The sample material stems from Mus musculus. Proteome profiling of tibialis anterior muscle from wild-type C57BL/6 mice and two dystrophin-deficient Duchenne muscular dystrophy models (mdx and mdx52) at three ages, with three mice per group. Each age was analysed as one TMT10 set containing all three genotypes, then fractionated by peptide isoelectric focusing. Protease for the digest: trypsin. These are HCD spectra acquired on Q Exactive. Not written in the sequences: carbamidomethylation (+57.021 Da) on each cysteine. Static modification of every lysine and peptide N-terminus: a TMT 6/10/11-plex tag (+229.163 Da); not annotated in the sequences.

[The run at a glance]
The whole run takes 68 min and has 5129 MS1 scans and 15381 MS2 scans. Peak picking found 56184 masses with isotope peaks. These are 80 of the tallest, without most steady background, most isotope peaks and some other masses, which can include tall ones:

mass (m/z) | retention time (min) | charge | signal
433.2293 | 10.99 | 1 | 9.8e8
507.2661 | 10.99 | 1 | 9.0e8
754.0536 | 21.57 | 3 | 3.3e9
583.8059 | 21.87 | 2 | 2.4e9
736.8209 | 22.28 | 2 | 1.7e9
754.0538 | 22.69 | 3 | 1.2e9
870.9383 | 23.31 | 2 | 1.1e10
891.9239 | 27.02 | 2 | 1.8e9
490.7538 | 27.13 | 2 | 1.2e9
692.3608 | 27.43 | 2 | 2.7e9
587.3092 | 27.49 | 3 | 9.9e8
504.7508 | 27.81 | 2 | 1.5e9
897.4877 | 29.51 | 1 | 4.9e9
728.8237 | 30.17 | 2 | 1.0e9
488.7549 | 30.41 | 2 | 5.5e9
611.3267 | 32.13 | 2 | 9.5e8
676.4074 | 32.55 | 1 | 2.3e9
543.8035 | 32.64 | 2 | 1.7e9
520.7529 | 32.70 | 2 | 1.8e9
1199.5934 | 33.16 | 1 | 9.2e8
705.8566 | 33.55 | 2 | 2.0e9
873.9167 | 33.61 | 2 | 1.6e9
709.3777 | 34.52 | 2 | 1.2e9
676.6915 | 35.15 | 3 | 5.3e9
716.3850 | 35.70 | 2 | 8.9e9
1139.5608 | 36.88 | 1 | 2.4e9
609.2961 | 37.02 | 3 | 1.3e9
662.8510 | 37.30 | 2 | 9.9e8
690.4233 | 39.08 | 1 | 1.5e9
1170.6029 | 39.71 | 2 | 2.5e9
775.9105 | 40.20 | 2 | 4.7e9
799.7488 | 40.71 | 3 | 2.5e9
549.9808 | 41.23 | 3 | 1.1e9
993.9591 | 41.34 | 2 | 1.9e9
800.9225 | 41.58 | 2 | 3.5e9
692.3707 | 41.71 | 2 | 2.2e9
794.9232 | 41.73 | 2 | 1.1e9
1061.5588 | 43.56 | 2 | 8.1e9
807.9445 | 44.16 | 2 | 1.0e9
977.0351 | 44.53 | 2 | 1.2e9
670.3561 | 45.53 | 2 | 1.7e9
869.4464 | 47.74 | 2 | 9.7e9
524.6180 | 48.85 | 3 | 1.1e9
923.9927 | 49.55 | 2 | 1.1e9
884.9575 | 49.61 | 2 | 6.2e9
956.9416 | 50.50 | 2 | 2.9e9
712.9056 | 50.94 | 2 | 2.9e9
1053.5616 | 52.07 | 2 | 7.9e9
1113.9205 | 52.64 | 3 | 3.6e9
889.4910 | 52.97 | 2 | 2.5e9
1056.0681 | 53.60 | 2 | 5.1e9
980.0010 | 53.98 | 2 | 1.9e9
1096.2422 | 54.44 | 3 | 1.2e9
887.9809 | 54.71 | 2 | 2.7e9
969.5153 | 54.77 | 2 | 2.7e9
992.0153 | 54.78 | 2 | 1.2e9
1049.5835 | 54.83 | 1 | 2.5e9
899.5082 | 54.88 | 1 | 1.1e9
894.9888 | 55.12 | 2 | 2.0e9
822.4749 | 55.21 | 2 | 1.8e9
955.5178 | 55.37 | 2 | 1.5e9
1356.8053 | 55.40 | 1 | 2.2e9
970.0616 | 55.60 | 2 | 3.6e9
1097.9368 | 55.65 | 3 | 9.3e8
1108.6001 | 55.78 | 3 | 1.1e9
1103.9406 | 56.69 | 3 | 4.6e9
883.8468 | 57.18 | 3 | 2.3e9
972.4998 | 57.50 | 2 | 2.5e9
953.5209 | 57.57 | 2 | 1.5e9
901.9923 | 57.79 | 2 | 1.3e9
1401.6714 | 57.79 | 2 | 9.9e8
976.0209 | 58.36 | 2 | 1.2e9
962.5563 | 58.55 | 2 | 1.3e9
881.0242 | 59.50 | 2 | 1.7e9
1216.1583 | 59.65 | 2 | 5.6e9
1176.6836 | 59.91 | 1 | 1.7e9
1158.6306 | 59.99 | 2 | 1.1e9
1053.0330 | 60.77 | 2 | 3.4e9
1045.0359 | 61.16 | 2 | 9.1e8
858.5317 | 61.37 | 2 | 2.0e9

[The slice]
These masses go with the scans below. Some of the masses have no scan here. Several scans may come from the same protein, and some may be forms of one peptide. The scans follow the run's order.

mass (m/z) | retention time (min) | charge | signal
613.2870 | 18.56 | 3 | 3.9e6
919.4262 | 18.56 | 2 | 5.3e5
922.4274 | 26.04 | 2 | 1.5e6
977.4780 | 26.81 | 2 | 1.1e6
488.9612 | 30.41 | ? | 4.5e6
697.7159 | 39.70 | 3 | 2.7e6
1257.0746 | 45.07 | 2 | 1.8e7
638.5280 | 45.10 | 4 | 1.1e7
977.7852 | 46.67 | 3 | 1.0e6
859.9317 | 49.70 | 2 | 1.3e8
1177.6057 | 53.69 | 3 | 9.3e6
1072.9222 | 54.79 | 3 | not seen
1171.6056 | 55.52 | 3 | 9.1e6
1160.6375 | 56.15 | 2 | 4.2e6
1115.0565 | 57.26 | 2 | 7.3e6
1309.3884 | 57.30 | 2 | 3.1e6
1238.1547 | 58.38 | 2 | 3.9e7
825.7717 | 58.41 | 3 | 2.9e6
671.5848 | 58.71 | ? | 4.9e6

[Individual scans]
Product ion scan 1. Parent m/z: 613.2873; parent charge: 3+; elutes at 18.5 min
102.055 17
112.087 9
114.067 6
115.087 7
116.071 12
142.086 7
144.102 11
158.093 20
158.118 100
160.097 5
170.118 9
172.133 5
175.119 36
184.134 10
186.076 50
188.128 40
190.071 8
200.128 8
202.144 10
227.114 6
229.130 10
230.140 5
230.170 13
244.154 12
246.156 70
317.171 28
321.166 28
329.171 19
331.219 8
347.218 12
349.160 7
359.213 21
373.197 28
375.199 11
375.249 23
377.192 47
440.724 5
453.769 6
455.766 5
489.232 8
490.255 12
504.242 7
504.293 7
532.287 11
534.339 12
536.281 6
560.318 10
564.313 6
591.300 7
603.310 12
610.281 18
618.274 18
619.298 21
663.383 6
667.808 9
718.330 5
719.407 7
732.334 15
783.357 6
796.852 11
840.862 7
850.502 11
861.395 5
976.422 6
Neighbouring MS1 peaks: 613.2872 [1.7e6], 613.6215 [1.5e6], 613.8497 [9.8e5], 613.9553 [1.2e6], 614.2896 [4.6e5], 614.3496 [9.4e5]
ID: EMESRDEEVEEAR, probability 99%
Protein: Unconventional myosin-XVIIIa (Myo18a, Q9JMH9)
Peak assignments: 102.055 -> Imm-E, 112.087 -> Imm-R-NH3, 158.093 -> y1-NH3, 175.119 -> y1, 229.130 -> y2-NH3, 230.170 -> intact tag, 246.156 -> y2, 331.219 -> a1, 359.213 -> b1, 375.199 -> y3, 489.232 -> b6++, 490.255 -> b2, 504.242 -> y4, 591.300 -> a3, 603.310 -> y5, 610.281 -> y10++, 618.274 -> b8++, 619.298 -> b3, 667.808 -> b9++, 732.334 -> b10++, 796.852 -> b11++, 861.395 -> y7, 976.422 -> y8

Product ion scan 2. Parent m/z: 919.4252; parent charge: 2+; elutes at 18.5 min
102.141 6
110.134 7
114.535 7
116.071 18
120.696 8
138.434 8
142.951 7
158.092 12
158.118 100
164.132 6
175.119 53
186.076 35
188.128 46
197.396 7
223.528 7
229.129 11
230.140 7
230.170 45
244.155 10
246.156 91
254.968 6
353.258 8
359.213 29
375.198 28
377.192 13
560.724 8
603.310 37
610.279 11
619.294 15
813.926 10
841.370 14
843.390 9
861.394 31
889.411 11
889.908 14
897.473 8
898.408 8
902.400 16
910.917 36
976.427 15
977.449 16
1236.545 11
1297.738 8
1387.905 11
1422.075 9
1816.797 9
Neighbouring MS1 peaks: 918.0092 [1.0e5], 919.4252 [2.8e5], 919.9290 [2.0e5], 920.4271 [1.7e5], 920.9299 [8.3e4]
The same neutral mass as scan 1, in a different charge state and at about the same time. Shared peaks include that scan's b3, y1, y2, y3, y5, y7, y8 and y10++.
ID: EMESRDEEVEEAR, probability 99%
Protein: Unconventional myosin-XVIIIa (Myo18a, Q9JMH9)
Peak assignments: 158.092 -> y1-NH3, 175.119 -> y1, 229.129 -> y2-NH3, 230.170 -> intact tag, 246.156 -> y2, 359.213 -> b1, 375.198 -> y3, 603.310 -> y5, 610.279 -> y10++, 619.294 -> b3, 843.390 -> y7-H2O, 861.394 -> y7, 910.917 -> precursor-NH3++, 976.427 -> y8, 977.449 -> b6

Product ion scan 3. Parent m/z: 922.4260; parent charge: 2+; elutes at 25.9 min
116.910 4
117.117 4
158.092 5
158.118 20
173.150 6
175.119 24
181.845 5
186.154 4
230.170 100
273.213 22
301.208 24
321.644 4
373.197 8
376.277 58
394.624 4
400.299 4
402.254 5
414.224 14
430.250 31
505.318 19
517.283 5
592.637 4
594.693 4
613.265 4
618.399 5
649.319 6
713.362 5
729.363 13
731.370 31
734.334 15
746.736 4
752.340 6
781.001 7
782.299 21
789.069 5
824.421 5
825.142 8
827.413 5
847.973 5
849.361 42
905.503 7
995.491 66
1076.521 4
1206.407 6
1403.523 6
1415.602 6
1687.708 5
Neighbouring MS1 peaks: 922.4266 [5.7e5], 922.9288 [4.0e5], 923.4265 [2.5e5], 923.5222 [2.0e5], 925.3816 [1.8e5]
ID: AESCGN[Deamidated]GNSTGYQIR, probability 90%
Protein: ATP-dependent DNA/RNA helicase DHX36 (Dhx36, Q8VHK9)
Peak assignments: 158.092 -> y1-NH3, 175.119 -> y1, 230.170 -> intact tag, 273.213 -> a1, 301.208 -> b1, 402.254 -> a2, 430.250 -> b2, 517.283 -> b3, 734.334 -> b5, 824.421 -> y7, 849.361 -> b6, 995.491 -> y9

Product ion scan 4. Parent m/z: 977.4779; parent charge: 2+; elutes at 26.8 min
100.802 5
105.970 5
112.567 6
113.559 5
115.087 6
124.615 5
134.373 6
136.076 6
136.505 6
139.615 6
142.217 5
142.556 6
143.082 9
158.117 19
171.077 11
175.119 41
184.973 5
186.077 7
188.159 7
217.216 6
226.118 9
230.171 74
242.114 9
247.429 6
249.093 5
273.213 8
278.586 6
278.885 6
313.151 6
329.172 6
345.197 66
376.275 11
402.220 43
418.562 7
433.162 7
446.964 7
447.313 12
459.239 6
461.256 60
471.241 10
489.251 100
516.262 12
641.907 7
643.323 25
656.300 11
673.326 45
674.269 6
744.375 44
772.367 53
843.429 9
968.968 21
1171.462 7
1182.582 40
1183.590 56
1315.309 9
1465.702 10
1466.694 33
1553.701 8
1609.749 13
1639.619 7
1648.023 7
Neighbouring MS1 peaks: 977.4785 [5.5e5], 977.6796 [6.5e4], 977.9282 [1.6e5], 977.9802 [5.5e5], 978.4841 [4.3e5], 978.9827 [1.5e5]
ID: DGSPGEPGANGLP[Oxidation]GAAGER, probability 35%
Protein: Collagen alpha-1(III) chain (Col3a1, P08121), if the peptide is right
Peak assignments: 115.087 -> AA-CO internal, 143.082 -> AA internal, 171.077 -> P[Oxidation]G internal, 175.119 -> y1, 226.118 -> PGA internal, 230.171 -> intact tag, 242.114 -> GSP internal, 313.151 -> P[Oxidation]GAA internal, 345.197 -> b1, 402.220 -> b2, 461.256 -> a3, 471.241 -> b3-H2O, 489.251 -> b3, 643.323 -> b5, 656.300 -> y7-NH3, 673.326 -> y7, 744.375 -> a6, 772.367 -> b6, 843.429 -> y9, 968.968 -> precursor-NH3++, 1182.582 -> y13, 1183.590 -> y13 iso1, 1465.702 -> y16, 1609.749 -> y18

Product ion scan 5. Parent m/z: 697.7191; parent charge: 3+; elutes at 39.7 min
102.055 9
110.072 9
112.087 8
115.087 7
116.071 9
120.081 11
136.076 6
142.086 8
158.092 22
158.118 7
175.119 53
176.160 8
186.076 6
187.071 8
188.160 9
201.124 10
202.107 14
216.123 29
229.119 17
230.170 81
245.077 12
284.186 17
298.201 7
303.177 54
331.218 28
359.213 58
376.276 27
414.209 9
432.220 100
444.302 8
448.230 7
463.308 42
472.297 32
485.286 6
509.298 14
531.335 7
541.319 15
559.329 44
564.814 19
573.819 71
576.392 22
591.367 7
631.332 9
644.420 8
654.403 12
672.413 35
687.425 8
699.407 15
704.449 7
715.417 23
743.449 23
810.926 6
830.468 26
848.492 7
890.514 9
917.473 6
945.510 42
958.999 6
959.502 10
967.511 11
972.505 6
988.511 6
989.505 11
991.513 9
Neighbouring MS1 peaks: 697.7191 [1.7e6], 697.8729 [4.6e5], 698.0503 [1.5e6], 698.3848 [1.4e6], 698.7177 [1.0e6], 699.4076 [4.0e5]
ID: ELSLASN[Deamidated]ELKDEGAR, probability 98%
Protein: Ribonuclease inhibitor (Rnh1, Q91VI7)
Peak assignments: 102.055 -> Imm-E, 112.087 -> Imm-R-NH3, 158.092 -> y1-NH3, 175.119 -> y1, 187.071 -> EG internal, 201.124 -> LS internal, 230.170 -> intact tag, 245.077 -> N[Deamidated]E internal, 303.177 -> y3, 331.218 -> a1, 359.213 -> b1, 414.209 -> y4-H2O, 432.220 -> y4, 444.302 -> a2, 472.297 -> b2, 509.298 -> y7++, 531.335 -> a3, 541.319 -> b3-H2O, 559.329 -> b3, 564.814 -> y8-H2O++, 573.819 -> y8++, 631.332 -> y9++, 644.420 -> a4, 654.403 -> b4-H2O, 672.413 -> b4, 715.417 -> N[Deamidated]ELK internal, 743.449 -> b5, 945.510 -> b7

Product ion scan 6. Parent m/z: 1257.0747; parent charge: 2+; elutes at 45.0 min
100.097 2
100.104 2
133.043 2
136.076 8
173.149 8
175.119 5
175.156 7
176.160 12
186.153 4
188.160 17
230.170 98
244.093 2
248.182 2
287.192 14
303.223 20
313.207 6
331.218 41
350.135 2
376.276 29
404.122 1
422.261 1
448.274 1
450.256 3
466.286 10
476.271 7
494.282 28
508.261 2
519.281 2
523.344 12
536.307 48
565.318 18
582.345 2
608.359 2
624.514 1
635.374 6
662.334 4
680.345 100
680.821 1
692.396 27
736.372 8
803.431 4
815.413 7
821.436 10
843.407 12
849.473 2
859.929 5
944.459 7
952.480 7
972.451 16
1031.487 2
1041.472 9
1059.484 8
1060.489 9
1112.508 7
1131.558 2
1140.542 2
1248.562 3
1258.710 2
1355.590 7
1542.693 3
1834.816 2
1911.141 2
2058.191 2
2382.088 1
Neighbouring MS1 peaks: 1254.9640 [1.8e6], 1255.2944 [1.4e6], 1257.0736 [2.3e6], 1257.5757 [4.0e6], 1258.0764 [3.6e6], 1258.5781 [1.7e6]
ID: TYADYESVNECMEGVCK, probability 99%
Protein: Enhancer of rudimentary homolog (Erh, P84089)
Peak assignments: 133.043 -> Imm-C(cam), 136.076 -> Imm-Y, 230.170 -> intact tag, 244.093 -> NE internal, 303.223 -> a1, 331.218 -> b1, 350.135 -> YAD internal, 376.276 -> y1, 404.122 -> NEC internal, 466.286 -> a2, 476.271 -> b2-H2O, 494.282 -> b2, 519.281 -> y2-NH3, 536.307 -> y2, 565.318 -> b3, 635.374 -> y3, 662.334 -> b4-H2O, 680.345 -> b4, 692.396 -> y4, 803.431 -> y5-H2O, 815.413 -> a5, 821.436 -> y5, 843.407 -> b5, 944.459 -> a6, 952.480 -> y6, 972.451 -> b6, 1031.487 -> a7, 1041.472 -> b7-H2O, 1059.484 -> b7, 1060.489 -> b7 iso1, 1112.508 -> y7, 1140.542 -> b8-H2O, 1248.562 -> precursor-NH3++, 1355.590 -> y9

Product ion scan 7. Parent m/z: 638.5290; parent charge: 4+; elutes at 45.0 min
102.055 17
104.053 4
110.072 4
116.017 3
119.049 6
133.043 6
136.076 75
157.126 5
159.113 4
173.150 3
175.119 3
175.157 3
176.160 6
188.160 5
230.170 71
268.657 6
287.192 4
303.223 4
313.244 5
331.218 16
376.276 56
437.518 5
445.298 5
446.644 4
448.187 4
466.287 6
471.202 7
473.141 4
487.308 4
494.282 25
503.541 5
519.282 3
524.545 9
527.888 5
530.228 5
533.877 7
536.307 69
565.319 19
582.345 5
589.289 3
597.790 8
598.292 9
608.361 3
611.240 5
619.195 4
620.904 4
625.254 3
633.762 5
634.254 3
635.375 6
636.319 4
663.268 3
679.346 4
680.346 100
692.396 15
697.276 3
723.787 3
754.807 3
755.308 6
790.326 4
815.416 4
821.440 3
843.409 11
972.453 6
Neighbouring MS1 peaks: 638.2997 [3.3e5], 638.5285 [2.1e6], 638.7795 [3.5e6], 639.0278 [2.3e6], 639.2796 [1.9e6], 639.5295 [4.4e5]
Relative to scan 6, the neutral mass is about 37.95 Da heavier. Shared peaks include scan 6's b4, b5, b6, y1, y2, y3, y4 and y5.
ID: TYADYESVNECMEGVCK, carrying a potassium ion in place of a proton (+37.956 Da) at an undetermined site, probability 90%
Protein: Enhancer of rudimentary homolog (Erh, P84089)
Peak assignments: 102.055 -> Imm-E, 104.053 -> Imm-M, 133.043 -> Imm-C(cam), 136.076 -> Imm-Y, 230.170 -> intact tag, 268.657 -> y2++, 303.223 -> a1, 331.218 -> b1, 376.276 -> y1, 466.287 -> a2, 494.282 -> b2, 519.282 -> y2-NH3, 536.307 -> y2, 565.319 -> b3, 635.375 -> y3, 680.346 -> b4, 692.396 -> y4, 697.276 -> y9++, 790.326 -> y11++, 815.416 -> a5, 821.440 -> y5, 843.409 -> b5, 972.453 -> b6

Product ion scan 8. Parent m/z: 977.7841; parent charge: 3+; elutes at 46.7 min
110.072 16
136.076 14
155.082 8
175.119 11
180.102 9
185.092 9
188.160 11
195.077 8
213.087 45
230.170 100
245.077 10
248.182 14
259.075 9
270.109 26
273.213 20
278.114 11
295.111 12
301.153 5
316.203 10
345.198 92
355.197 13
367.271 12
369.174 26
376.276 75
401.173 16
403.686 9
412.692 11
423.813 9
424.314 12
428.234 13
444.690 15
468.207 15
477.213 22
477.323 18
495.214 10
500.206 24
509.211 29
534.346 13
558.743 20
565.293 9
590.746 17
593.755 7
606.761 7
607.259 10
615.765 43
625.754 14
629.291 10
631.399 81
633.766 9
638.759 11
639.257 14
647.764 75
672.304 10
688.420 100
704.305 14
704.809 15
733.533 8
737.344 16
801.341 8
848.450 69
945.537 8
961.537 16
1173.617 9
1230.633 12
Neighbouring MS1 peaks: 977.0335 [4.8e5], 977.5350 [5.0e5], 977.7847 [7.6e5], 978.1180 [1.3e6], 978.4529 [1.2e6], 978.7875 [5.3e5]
ID: DM[Oxidation]HGDSEYNIM[Oxidation]FGPDICGPGTK, probability 99%
Protein: Calreticulin (Calr, P14211)
Peak assignments: 110.072 -> Imm-H, 136.076 -> Imm-Y, 155.082 -> GP internal, 185.092 -> PD-CO internal, 213.087 -> PD internal, 230.170 -> intact tag, 270.109 -> GPD internal, 278.114 -> YN internal, 295.111 -> M[Oxidation]F internal, 316.203 -> y4++, 345.198 -> b1, 376.276 -> y1, 401.173 -> b5++, 428.234 -> b2-CH4SO, 444.690 -> b6++, 477.323 -> y2, 500.206 -> b7-H2O++, 509.211 -> b7++, 534.346 -> y3, 565.293 -> b3-CH4SO, 590.746 -> b8++, 629.291 -> b3, 631.399 -> y4, 638.759 -> b9-H2O++, 639.257 -> b9-NH3++, 647.764 -> b9++, 688.420 -> y5, 704.305 -> b10++, 704.809 -> b10++ iso1, 737.344 -> b5-CH4SO, 801.341 -> b5, 848.450 -> y6, 961.537 -> y7, 1173.617 -> y9, 1230.633 -> y10

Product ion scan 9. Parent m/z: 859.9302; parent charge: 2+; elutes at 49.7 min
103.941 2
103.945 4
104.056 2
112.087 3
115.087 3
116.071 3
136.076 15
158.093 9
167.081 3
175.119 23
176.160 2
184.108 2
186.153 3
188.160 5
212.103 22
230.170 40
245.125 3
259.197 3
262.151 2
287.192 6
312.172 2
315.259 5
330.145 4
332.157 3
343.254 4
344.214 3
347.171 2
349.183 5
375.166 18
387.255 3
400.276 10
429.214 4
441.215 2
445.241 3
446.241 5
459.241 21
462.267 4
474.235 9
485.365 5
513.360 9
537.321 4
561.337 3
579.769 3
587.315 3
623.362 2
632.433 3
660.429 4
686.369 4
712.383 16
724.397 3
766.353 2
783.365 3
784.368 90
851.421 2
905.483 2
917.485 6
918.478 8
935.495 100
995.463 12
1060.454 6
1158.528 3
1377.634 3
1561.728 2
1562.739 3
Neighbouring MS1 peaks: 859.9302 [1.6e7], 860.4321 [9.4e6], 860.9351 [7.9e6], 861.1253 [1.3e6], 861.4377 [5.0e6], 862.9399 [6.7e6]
ID: GGDDLD[Dehydrated]PNYVLSSR, probability 45%; alternatively GGDD[Dehydrated]LDPNYVLSSR, probability 45%
Localization is not certain.
Protein: Creatine kinase M-type (Ckm, P07310) (or a close relative)
Peak assignments (top candidate): 112.087 -> Imm-R-NH3, 136.076 -> Imm-Y, 158.093 -> y1-NH3, 175.119 -> y1, 184.108 -> PN-CO internal, 212.103 -> PN internal, 230.170 -> intact tag, 245.125 -> y2-NH3, 259.197 -> a1, 262.151 -> y2, 287.192 -> b1, 332.157 -> y3-NH3, 344.214 -> b2, 349.183 -> y3, 375.166 -> PNY internal, 445.241 -> y4-NH3, 459.241 -> b3, 462.267 -> y4, 474.235 -> PNYV internal, 561.337 -> y5, 587.315 -> PNYVL internal, 724.397 -> y6, 766.353 -> b6-H2O, 784.368 -> b6, 851.421 -> precursor-NH3++, 917.485 -> y8-H2O, 935.495 -> y8, 995.463 -> b8, 1158.528 -> b9

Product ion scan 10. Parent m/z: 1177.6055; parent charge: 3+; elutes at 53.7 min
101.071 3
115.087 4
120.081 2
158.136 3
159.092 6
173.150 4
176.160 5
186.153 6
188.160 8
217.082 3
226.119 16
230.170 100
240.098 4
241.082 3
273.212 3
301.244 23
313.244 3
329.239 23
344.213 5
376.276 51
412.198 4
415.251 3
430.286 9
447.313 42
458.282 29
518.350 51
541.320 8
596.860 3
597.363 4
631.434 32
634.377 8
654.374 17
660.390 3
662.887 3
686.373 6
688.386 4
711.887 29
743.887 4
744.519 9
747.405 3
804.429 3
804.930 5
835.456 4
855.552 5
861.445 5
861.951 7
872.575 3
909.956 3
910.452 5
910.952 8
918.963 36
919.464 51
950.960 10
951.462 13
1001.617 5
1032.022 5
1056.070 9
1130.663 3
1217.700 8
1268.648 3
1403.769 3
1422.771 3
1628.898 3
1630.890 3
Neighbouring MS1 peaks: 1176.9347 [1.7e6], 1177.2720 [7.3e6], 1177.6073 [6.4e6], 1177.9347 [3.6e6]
ID: VEM[Oxidation]FFKDDANNDPQWSEEQLIAAK isolated at M+2, probability 98%
Protein: Bifunctional phosphoribosylaminoimidazole carboxylase/phosphoribosylaminoimidazole succinocarboxamide synthetase (Paics, Q9DCL9)
Peak assignments: 101.071 -> Imm-Q, 120.081 -> Imm-F, 159.092 -> Imm-W, 217.082 -> SE internal, 226.119 -> PQ internal, 230.170 -> intact tag, 301.244 -> a1, 329.239 -> b1, 376.276 -> y1, 412.198 -> PQW internal, 430.286 -> a2, 447.313 -> y2, 458.282 -> b2, 518.350 -> y3, 541.320 -> b3-CH4SO, 631.434 -> y4, 686.373 -> b7++, 688.386 -> b4-CH4SO, 743.887 -> b8++, 744.519 -> y5, 835.456 -> b5-CH4SO, 855.552 -> y6-NH3, 872.575 -> y6, 950.960 -> b12++, 951.462 -> b12++ iso1, 1001.617 -> y7, 1130.663 -> y8, 1217.700 -> y9, 1403.769 -> y10, 1422.771 -> b8-CH4SO, 1628.898 -> y12

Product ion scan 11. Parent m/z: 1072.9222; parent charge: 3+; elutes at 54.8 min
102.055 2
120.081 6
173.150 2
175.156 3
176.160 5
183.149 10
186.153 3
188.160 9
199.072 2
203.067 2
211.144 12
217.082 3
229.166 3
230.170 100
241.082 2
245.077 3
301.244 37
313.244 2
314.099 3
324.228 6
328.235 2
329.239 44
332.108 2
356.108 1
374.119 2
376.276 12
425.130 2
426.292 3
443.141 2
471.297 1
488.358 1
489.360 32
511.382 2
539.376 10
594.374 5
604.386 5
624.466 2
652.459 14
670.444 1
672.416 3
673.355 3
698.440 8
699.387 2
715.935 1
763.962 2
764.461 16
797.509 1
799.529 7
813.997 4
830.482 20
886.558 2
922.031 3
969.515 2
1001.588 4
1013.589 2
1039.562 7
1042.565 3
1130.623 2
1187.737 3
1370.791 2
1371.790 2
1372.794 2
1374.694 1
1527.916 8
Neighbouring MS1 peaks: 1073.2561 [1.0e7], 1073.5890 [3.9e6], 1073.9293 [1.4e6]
ID: VPLLFSDEEDSEVPSGVKPEDLK, probability 99%
Protein: WASH complex subunit 2 (Washc2, Q6PGL7)
Peak assignments: 102.055 -> Imm-E, 120.081 -> Imm-F, 183.149 -> PL-CO internal, 199.072 -> SE-H2O internal, 203.067 -> SD internal, 211.144 -> PL internal, 217.082 -> SE internal, 230.170 -> intact tag, 245.077 -> DE internal, 301.244 -> a1, 314.099 -> SDE-H2O internal, 324.228 -> PLL internal, 329.239 -> b1, 332.108 -> SDE internal, 356.108 -> DEE-H2O internal, 374.119 -> DEE internal, 376.276 -> y1, 426.292 -> b2, 471.297 -> PLLF internal, 489.360 -> y2, 511.382 -> a3, 539.376 -> b3, 594.374 -> y6++, 604.386 -> y3, 624.466 -> a4, 652.459 -> b4, 672.416 -> y8++, 673.355 -> PLLFSD internal, 698.440 -> PSGVK internal, 699.387 -> KPED internal, 715.935 -> y9++, 764.461 -> y10++, 799.529 -> b5, 813.997 -> y11++, 830.482 -> y5, 886.558 -> b6, 922.031 -> y13++, 1001.588 -> b7, 1130.623 -> b8, 1187.737 -> y6, 1374.694 -> b10, 1527.916 -> y10

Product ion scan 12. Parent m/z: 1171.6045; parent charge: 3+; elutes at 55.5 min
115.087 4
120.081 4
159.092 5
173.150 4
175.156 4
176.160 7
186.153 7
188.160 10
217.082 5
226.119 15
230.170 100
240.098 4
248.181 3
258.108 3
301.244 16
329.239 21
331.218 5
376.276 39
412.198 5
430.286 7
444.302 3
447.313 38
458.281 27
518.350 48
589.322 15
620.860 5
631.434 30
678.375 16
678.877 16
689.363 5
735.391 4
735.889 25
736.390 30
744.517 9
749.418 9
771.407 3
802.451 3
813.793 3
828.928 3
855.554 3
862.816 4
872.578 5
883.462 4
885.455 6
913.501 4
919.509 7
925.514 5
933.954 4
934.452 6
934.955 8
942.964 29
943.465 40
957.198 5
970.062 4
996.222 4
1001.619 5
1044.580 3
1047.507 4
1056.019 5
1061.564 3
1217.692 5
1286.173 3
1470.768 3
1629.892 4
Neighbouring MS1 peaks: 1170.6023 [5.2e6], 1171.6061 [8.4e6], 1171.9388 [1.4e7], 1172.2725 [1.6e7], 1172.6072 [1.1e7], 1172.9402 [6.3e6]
ID: VEMFFKDDANNDPQWSEEQLIAAK, probability 99%
Protein: Bifunctional phosphoribosylaminoimidazole carboxylase/phosphoribosylaminoimidazole succinocarboxamide synthetase (Paics, Q9DCL9)
Peak assignments: 120.081 -> Imm-F, 159.092 -> Imm-W, 217.082 -> SE internal, 226.119 -> PQ internal, 230.170 -> intact tag, 240.098 -> EQ-H2O internal, 258.108 -> EQ internal, 301.244 -> a1, 329.239 -> b1, 376.276 -> y1, 412.198 -> PQW internal, 430.286 -> a2, 447.313 -> y2, 458.281 -> b2, 518.350 -> y3, 589.322 -> b3, 620.860 -> b6++, 631.434 -> y4, 678.375 -> b7++, 678.877 -> b7++ iso1, 735.391 -> FKDD internal, 735.889 -> b8++, 736.390 -> b4, 744.517 -> y5, 771.407 -> b9++, 855.554 -> y6-NH3, 872.578 -> y6, 883.462 -> b5, 885.455 -> b11++, 933.954 -> b12-H2O++, 934.452 -> b12-NH3++, 934.955 -> b12-NH3++ iso1, 942.964 -> b12++, 943.465 -> b12++ iso1, 1001.619 -> y7, 1217.692 -> y9, 1470.768 -> b8

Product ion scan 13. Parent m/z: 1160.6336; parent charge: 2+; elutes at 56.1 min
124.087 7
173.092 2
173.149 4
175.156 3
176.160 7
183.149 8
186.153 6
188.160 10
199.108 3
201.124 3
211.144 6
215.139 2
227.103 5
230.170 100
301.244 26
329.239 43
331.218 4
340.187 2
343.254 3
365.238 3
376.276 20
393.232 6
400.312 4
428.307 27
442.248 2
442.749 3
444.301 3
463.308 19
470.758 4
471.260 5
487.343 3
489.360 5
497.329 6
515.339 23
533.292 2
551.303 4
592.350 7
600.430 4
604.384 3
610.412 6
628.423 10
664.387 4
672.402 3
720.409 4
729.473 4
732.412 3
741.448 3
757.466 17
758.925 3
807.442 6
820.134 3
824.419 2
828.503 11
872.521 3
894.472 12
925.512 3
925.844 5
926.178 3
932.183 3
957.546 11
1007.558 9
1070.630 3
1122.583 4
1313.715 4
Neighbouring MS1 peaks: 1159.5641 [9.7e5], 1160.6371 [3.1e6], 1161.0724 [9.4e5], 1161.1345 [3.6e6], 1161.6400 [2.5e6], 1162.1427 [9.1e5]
ID: VVSLEAELQDISSQESK, probability 99%
Protein: Unconventional myosin-XVIIIa (Myo18a, Q9JMH9)
Peak assignments: 201.124 -> SL internal, 230.170 -> intact tag, 301.244 -> a1, 329.239 -> b1, 376.276 -> y1, 400.312 -> a2, 428.307 -> b2, 463.308 -> y2, 487.343 -> a3, 497.329 -> b3-H2O, 515.339 -> b3, 592.350 -> y3, 600.430 -> a4, 610.412 -> b4-H2O, 628.423 -> b4, 720.409 -> y4, 729.473 -> a5, 757.466 -> b5, 807.442 -> y5, 828.503 -> b6, 894.472 -> y6, 957.546 -> b7, 1007.558 -> y7, 1070.630 -> b8, 1122.583 -> y8, 1313.715 -> b10

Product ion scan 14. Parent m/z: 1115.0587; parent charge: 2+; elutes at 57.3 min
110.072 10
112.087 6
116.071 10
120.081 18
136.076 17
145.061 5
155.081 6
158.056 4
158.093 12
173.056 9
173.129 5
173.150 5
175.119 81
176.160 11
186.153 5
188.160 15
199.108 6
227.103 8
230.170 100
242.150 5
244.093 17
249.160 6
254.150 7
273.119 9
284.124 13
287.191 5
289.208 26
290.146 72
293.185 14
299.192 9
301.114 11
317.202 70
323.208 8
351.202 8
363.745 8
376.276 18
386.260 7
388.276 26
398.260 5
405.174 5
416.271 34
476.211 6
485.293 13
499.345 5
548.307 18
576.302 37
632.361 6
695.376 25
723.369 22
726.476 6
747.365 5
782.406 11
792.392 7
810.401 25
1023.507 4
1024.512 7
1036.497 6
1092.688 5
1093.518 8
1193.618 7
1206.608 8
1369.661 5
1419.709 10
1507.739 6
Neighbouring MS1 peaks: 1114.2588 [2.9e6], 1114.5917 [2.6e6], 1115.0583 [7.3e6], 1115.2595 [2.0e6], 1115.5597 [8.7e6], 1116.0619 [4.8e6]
ID: SVCFSPEGLYLATVADDR, probability 99%
Protein: WD repeat and SOCS box-containing protein 2 (Wsb2, O54929)
Peak assignments: 112.087 -> Imm-R-NH3, 120.081 -> Imm-F, 136.076 -> Imm-Y, 158.093 -> y1-NH3, 175.119 -> y1, 199.108 -> PE-CO internal, 227.103 -> PE internal, 230.170 -> intact tag, 273.119 -> y2-NH3, 284.124 -> PEG internal, 289.208 -> a1, 290.146 -> y2, 317.202 -> b1, 388.276 -> a2, 398.260 -> b2-H2O, 405.174 -> y3, 416.271 -> b2, 476.211 -> y4, 548.307 -> a3, 576.302 -> b3, 695.376 -> a4, 723.369 -> b4, 747.365 -> y7, 782.406 -> a5, 792.392 -> b5-H2O, 810.401 -> b5, 1023.507 -> y9, 1036.497 -> b7, 1093.518 -> b8, 1193.618 -> y11, 1206.608 -> b9, 1369.661 -> b10, 1419.709 -> y13

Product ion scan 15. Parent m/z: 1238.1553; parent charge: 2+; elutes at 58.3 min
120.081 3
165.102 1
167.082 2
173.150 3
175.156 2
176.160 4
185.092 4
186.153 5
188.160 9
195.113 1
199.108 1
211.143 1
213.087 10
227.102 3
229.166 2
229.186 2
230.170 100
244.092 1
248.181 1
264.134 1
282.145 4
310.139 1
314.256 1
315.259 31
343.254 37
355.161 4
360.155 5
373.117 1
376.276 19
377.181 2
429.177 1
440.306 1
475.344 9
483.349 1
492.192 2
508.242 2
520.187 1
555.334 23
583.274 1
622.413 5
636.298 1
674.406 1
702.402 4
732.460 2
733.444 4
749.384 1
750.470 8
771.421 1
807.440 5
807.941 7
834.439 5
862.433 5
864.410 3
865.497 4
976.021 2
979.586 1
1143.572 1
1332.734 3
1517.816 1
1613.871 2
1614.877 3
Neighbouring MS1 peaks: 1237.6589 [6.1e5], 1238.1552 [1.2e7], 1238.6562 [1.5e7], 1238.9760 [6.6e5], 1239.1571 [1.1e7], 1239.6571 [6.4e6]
ID: IPDFCPPSPEQIDQFVK, probability 99%
Protein: Dual specificity protein phosphatase 23 (Dusp23, Q6NT99)
Peak assignments: 120.081 -> Imm-F, 167.082 -> PS-H2O internal, 185.092 -> PS internal, 195.113 -> PP internal, 199.108 -> PE-CO internal, 213.087 -> PD internal, 227.102 -> PE internal, 230.170 -> intact tag, 244.092 -> DQ internal, 264.134 -> PPS-H2O internal, 282.145 -> PPS internal, 315.259 -> a1, 343.254 -> b1, 355.161 -> PEQ internal, 360.155 -> PDF internal, 376.276 -> y1, 440.306 -> b2, 475.344 -> y2, 508.242 -> PPSPE internal, 520.187 -> PDFC internal, 555.334 -> b3, 583.274 -> PEQID internal, 622.413 -> y3, 636.298 -> PPSPEQ internal, 674.406 -> a4, 702.402 -> b4, 732.460 -> y4-H2O, 733.444 -> y4-NH3, 750.470 -> y4, 807.440 -> y12++, 807.941 -> y12++ iso1, 834.439 -> a5, 862.433 -> b5, 865.497 -> y5, 1143.572 -> b8, 1332.734 -> y9, 1613.871 -> y12, 1614.877 -> y12 iso1

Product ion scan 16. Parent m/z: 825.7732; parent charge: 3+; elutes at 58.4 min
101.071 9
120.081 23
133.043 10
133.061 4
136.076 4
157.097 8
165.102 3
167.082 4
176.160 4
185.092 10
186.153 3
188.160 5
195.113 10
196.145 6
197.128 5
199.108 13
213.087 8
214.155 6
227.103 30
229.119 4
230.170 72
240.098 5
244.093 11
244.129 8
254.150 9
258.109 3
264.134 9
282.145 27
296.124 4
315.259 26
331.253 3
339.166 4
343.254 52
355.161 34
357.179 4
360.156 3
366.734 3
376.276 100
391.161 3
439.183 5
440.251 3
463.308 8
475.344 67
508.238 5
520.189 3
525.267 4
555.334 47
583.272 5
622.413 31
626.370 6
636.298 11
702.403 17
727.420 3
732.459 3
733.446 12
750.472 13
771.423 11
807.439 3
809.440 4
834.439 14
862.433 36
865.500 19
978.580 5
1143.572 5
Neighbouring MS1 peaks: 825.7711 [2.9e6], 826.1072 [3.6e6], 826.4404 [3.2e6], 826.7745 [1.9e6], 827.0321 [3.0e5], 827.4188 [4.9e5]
Same neutral mass as scan 15, in a different charge state and at about the same time. Shared peaks include that scan's b5, b8, y1, y2, y3, y4, y5 and y12++.
ID: IPDFCPPSPEQIDQFVK, probability 99%
Protein: Dual specificity protein phosphatase 23 (Dusp23, Q6NT99)
Peak assignments: 101.071 -> Imm-Q, 120.081 -> Imm-F, 133.043 -> Imm-C(cam), 157.097 -> PS-CO internal, 167.082 -> PS-H2O internal, 185.092 -> PS internal, 195.113 -> PP internal, 199.108 -> PE-CO internal, 213.087 -> PD internal, 227.103 -> PE internal, 229.119 -> ID internal, 230.170 -> intact tag, 240.098 -> EQ-H2O internal, 244.093 -> DQ internal, 258.109 -> EQ internal, 264.134 -> PPS-H2O internal, 282.145 -> PPS internal, 315.259 -> a1, 343.254 -> b1, 355.161 -> PEQ internal, 357.179 -> QID internal, 360.156 -> PDF internal, 376.276 -> y1, 391.161 -> DQF internal, 475.344 -> y2, 508.238 -> PPSPE internal, 520.189 -> PDFC internal, 555.334 -> b3, 583.272 -> PEQID internal, 622.413 -> y3, 636.298 -> PPSPEQ internal, 702.403 -> b4, 732.459 -> y4-H2O, 733.446 -> y4-NH3, 750.472 -> y4, 807.439 -> y12++, 834.439 -> a5, 862.433 -> b5, 865.500 -> y5, 978.580 -> y6, 1143.572 -> b8

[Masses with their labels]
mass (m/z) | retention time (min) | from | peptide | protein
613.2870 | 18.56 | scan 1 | EMESRDEEVEEAR | Myo18a
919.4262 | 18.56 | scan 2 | EMESRDEEVEEAR | Myo18a
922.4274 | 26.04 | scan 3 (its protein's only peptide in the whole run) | AESCGN[Deamidated]GNSTGYQIR | Dhx36 (rests on one peptide)
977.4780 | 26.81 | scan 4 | DGSPGEPGANGLP[Oxidation]GAAGER (only a guess) | Col3a1, if the peptide is right
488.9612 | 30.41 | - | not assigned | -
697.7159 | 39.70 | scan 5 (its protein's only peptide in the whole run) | ELSLASN[Deamidated]ELKDEGAR | Rnh1 (rests on one peptide)
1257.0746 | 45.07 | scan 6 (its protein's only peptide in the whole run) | TYADYESVNECMEGVCK | Erh (rests on one peptide)
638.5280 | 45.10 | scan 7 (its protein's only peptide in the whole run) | TYADYESVNECMEGVCK and a potassium ion in place of a proton (+37.956 Da), position not fixed by the fragments | Erh (rests on one peptide)
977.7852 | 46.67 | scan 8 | DM[Oxidation]HGDSEYNIM[Oxidation]FGPDICGPGTK | Calr
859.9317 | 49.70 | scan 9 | GGDDLD[Dehydrated]PNYVLSSR (site uncertain) | Ckm (or a close relative)
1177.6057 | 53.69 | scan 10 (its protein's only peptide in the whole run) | VEM[Oxidation]FFKDDANNDPQWSEEQLIAAK isolated at M+2 | Paics (rests on one peptide)
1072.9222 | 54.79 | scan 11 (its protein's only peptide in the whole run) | VPLLFSDEEDSEVPSGVKPEDLK | Washc2 (rests on one peptide)
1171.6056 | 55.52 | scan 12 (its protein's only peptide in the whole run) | VEMFFKDDANNDPQWSEEQLIAAK | Paics (rests on one peptide)
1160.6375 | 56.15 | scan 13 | VVSLEAELQDISSQESK | Myo18a
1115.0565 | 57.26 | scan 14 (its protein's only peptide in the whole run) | SVCFSPEGLYLATVADDR | Wsb2 (rests on one peptide)
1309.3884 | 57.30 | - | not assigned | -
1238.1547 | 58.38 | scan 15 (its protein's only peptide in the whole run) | IPDFCPPSPEQIDQFVK | Dusp23 (rests on one peptide)
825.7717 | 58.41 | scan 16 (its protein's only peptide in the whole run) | IPDFCPPSPEQIDQFVK | Dusp23 (rests on one peptide)
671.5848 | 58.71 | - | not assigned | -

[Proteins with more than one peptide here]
- Scans 1, 2 and 13: 2 peptides of Unconventional myosin-XVIIIa (Myo18a, Q9JMH9). These scans cover residues 1512-1528 and 1585-1597 of its 2050 residues.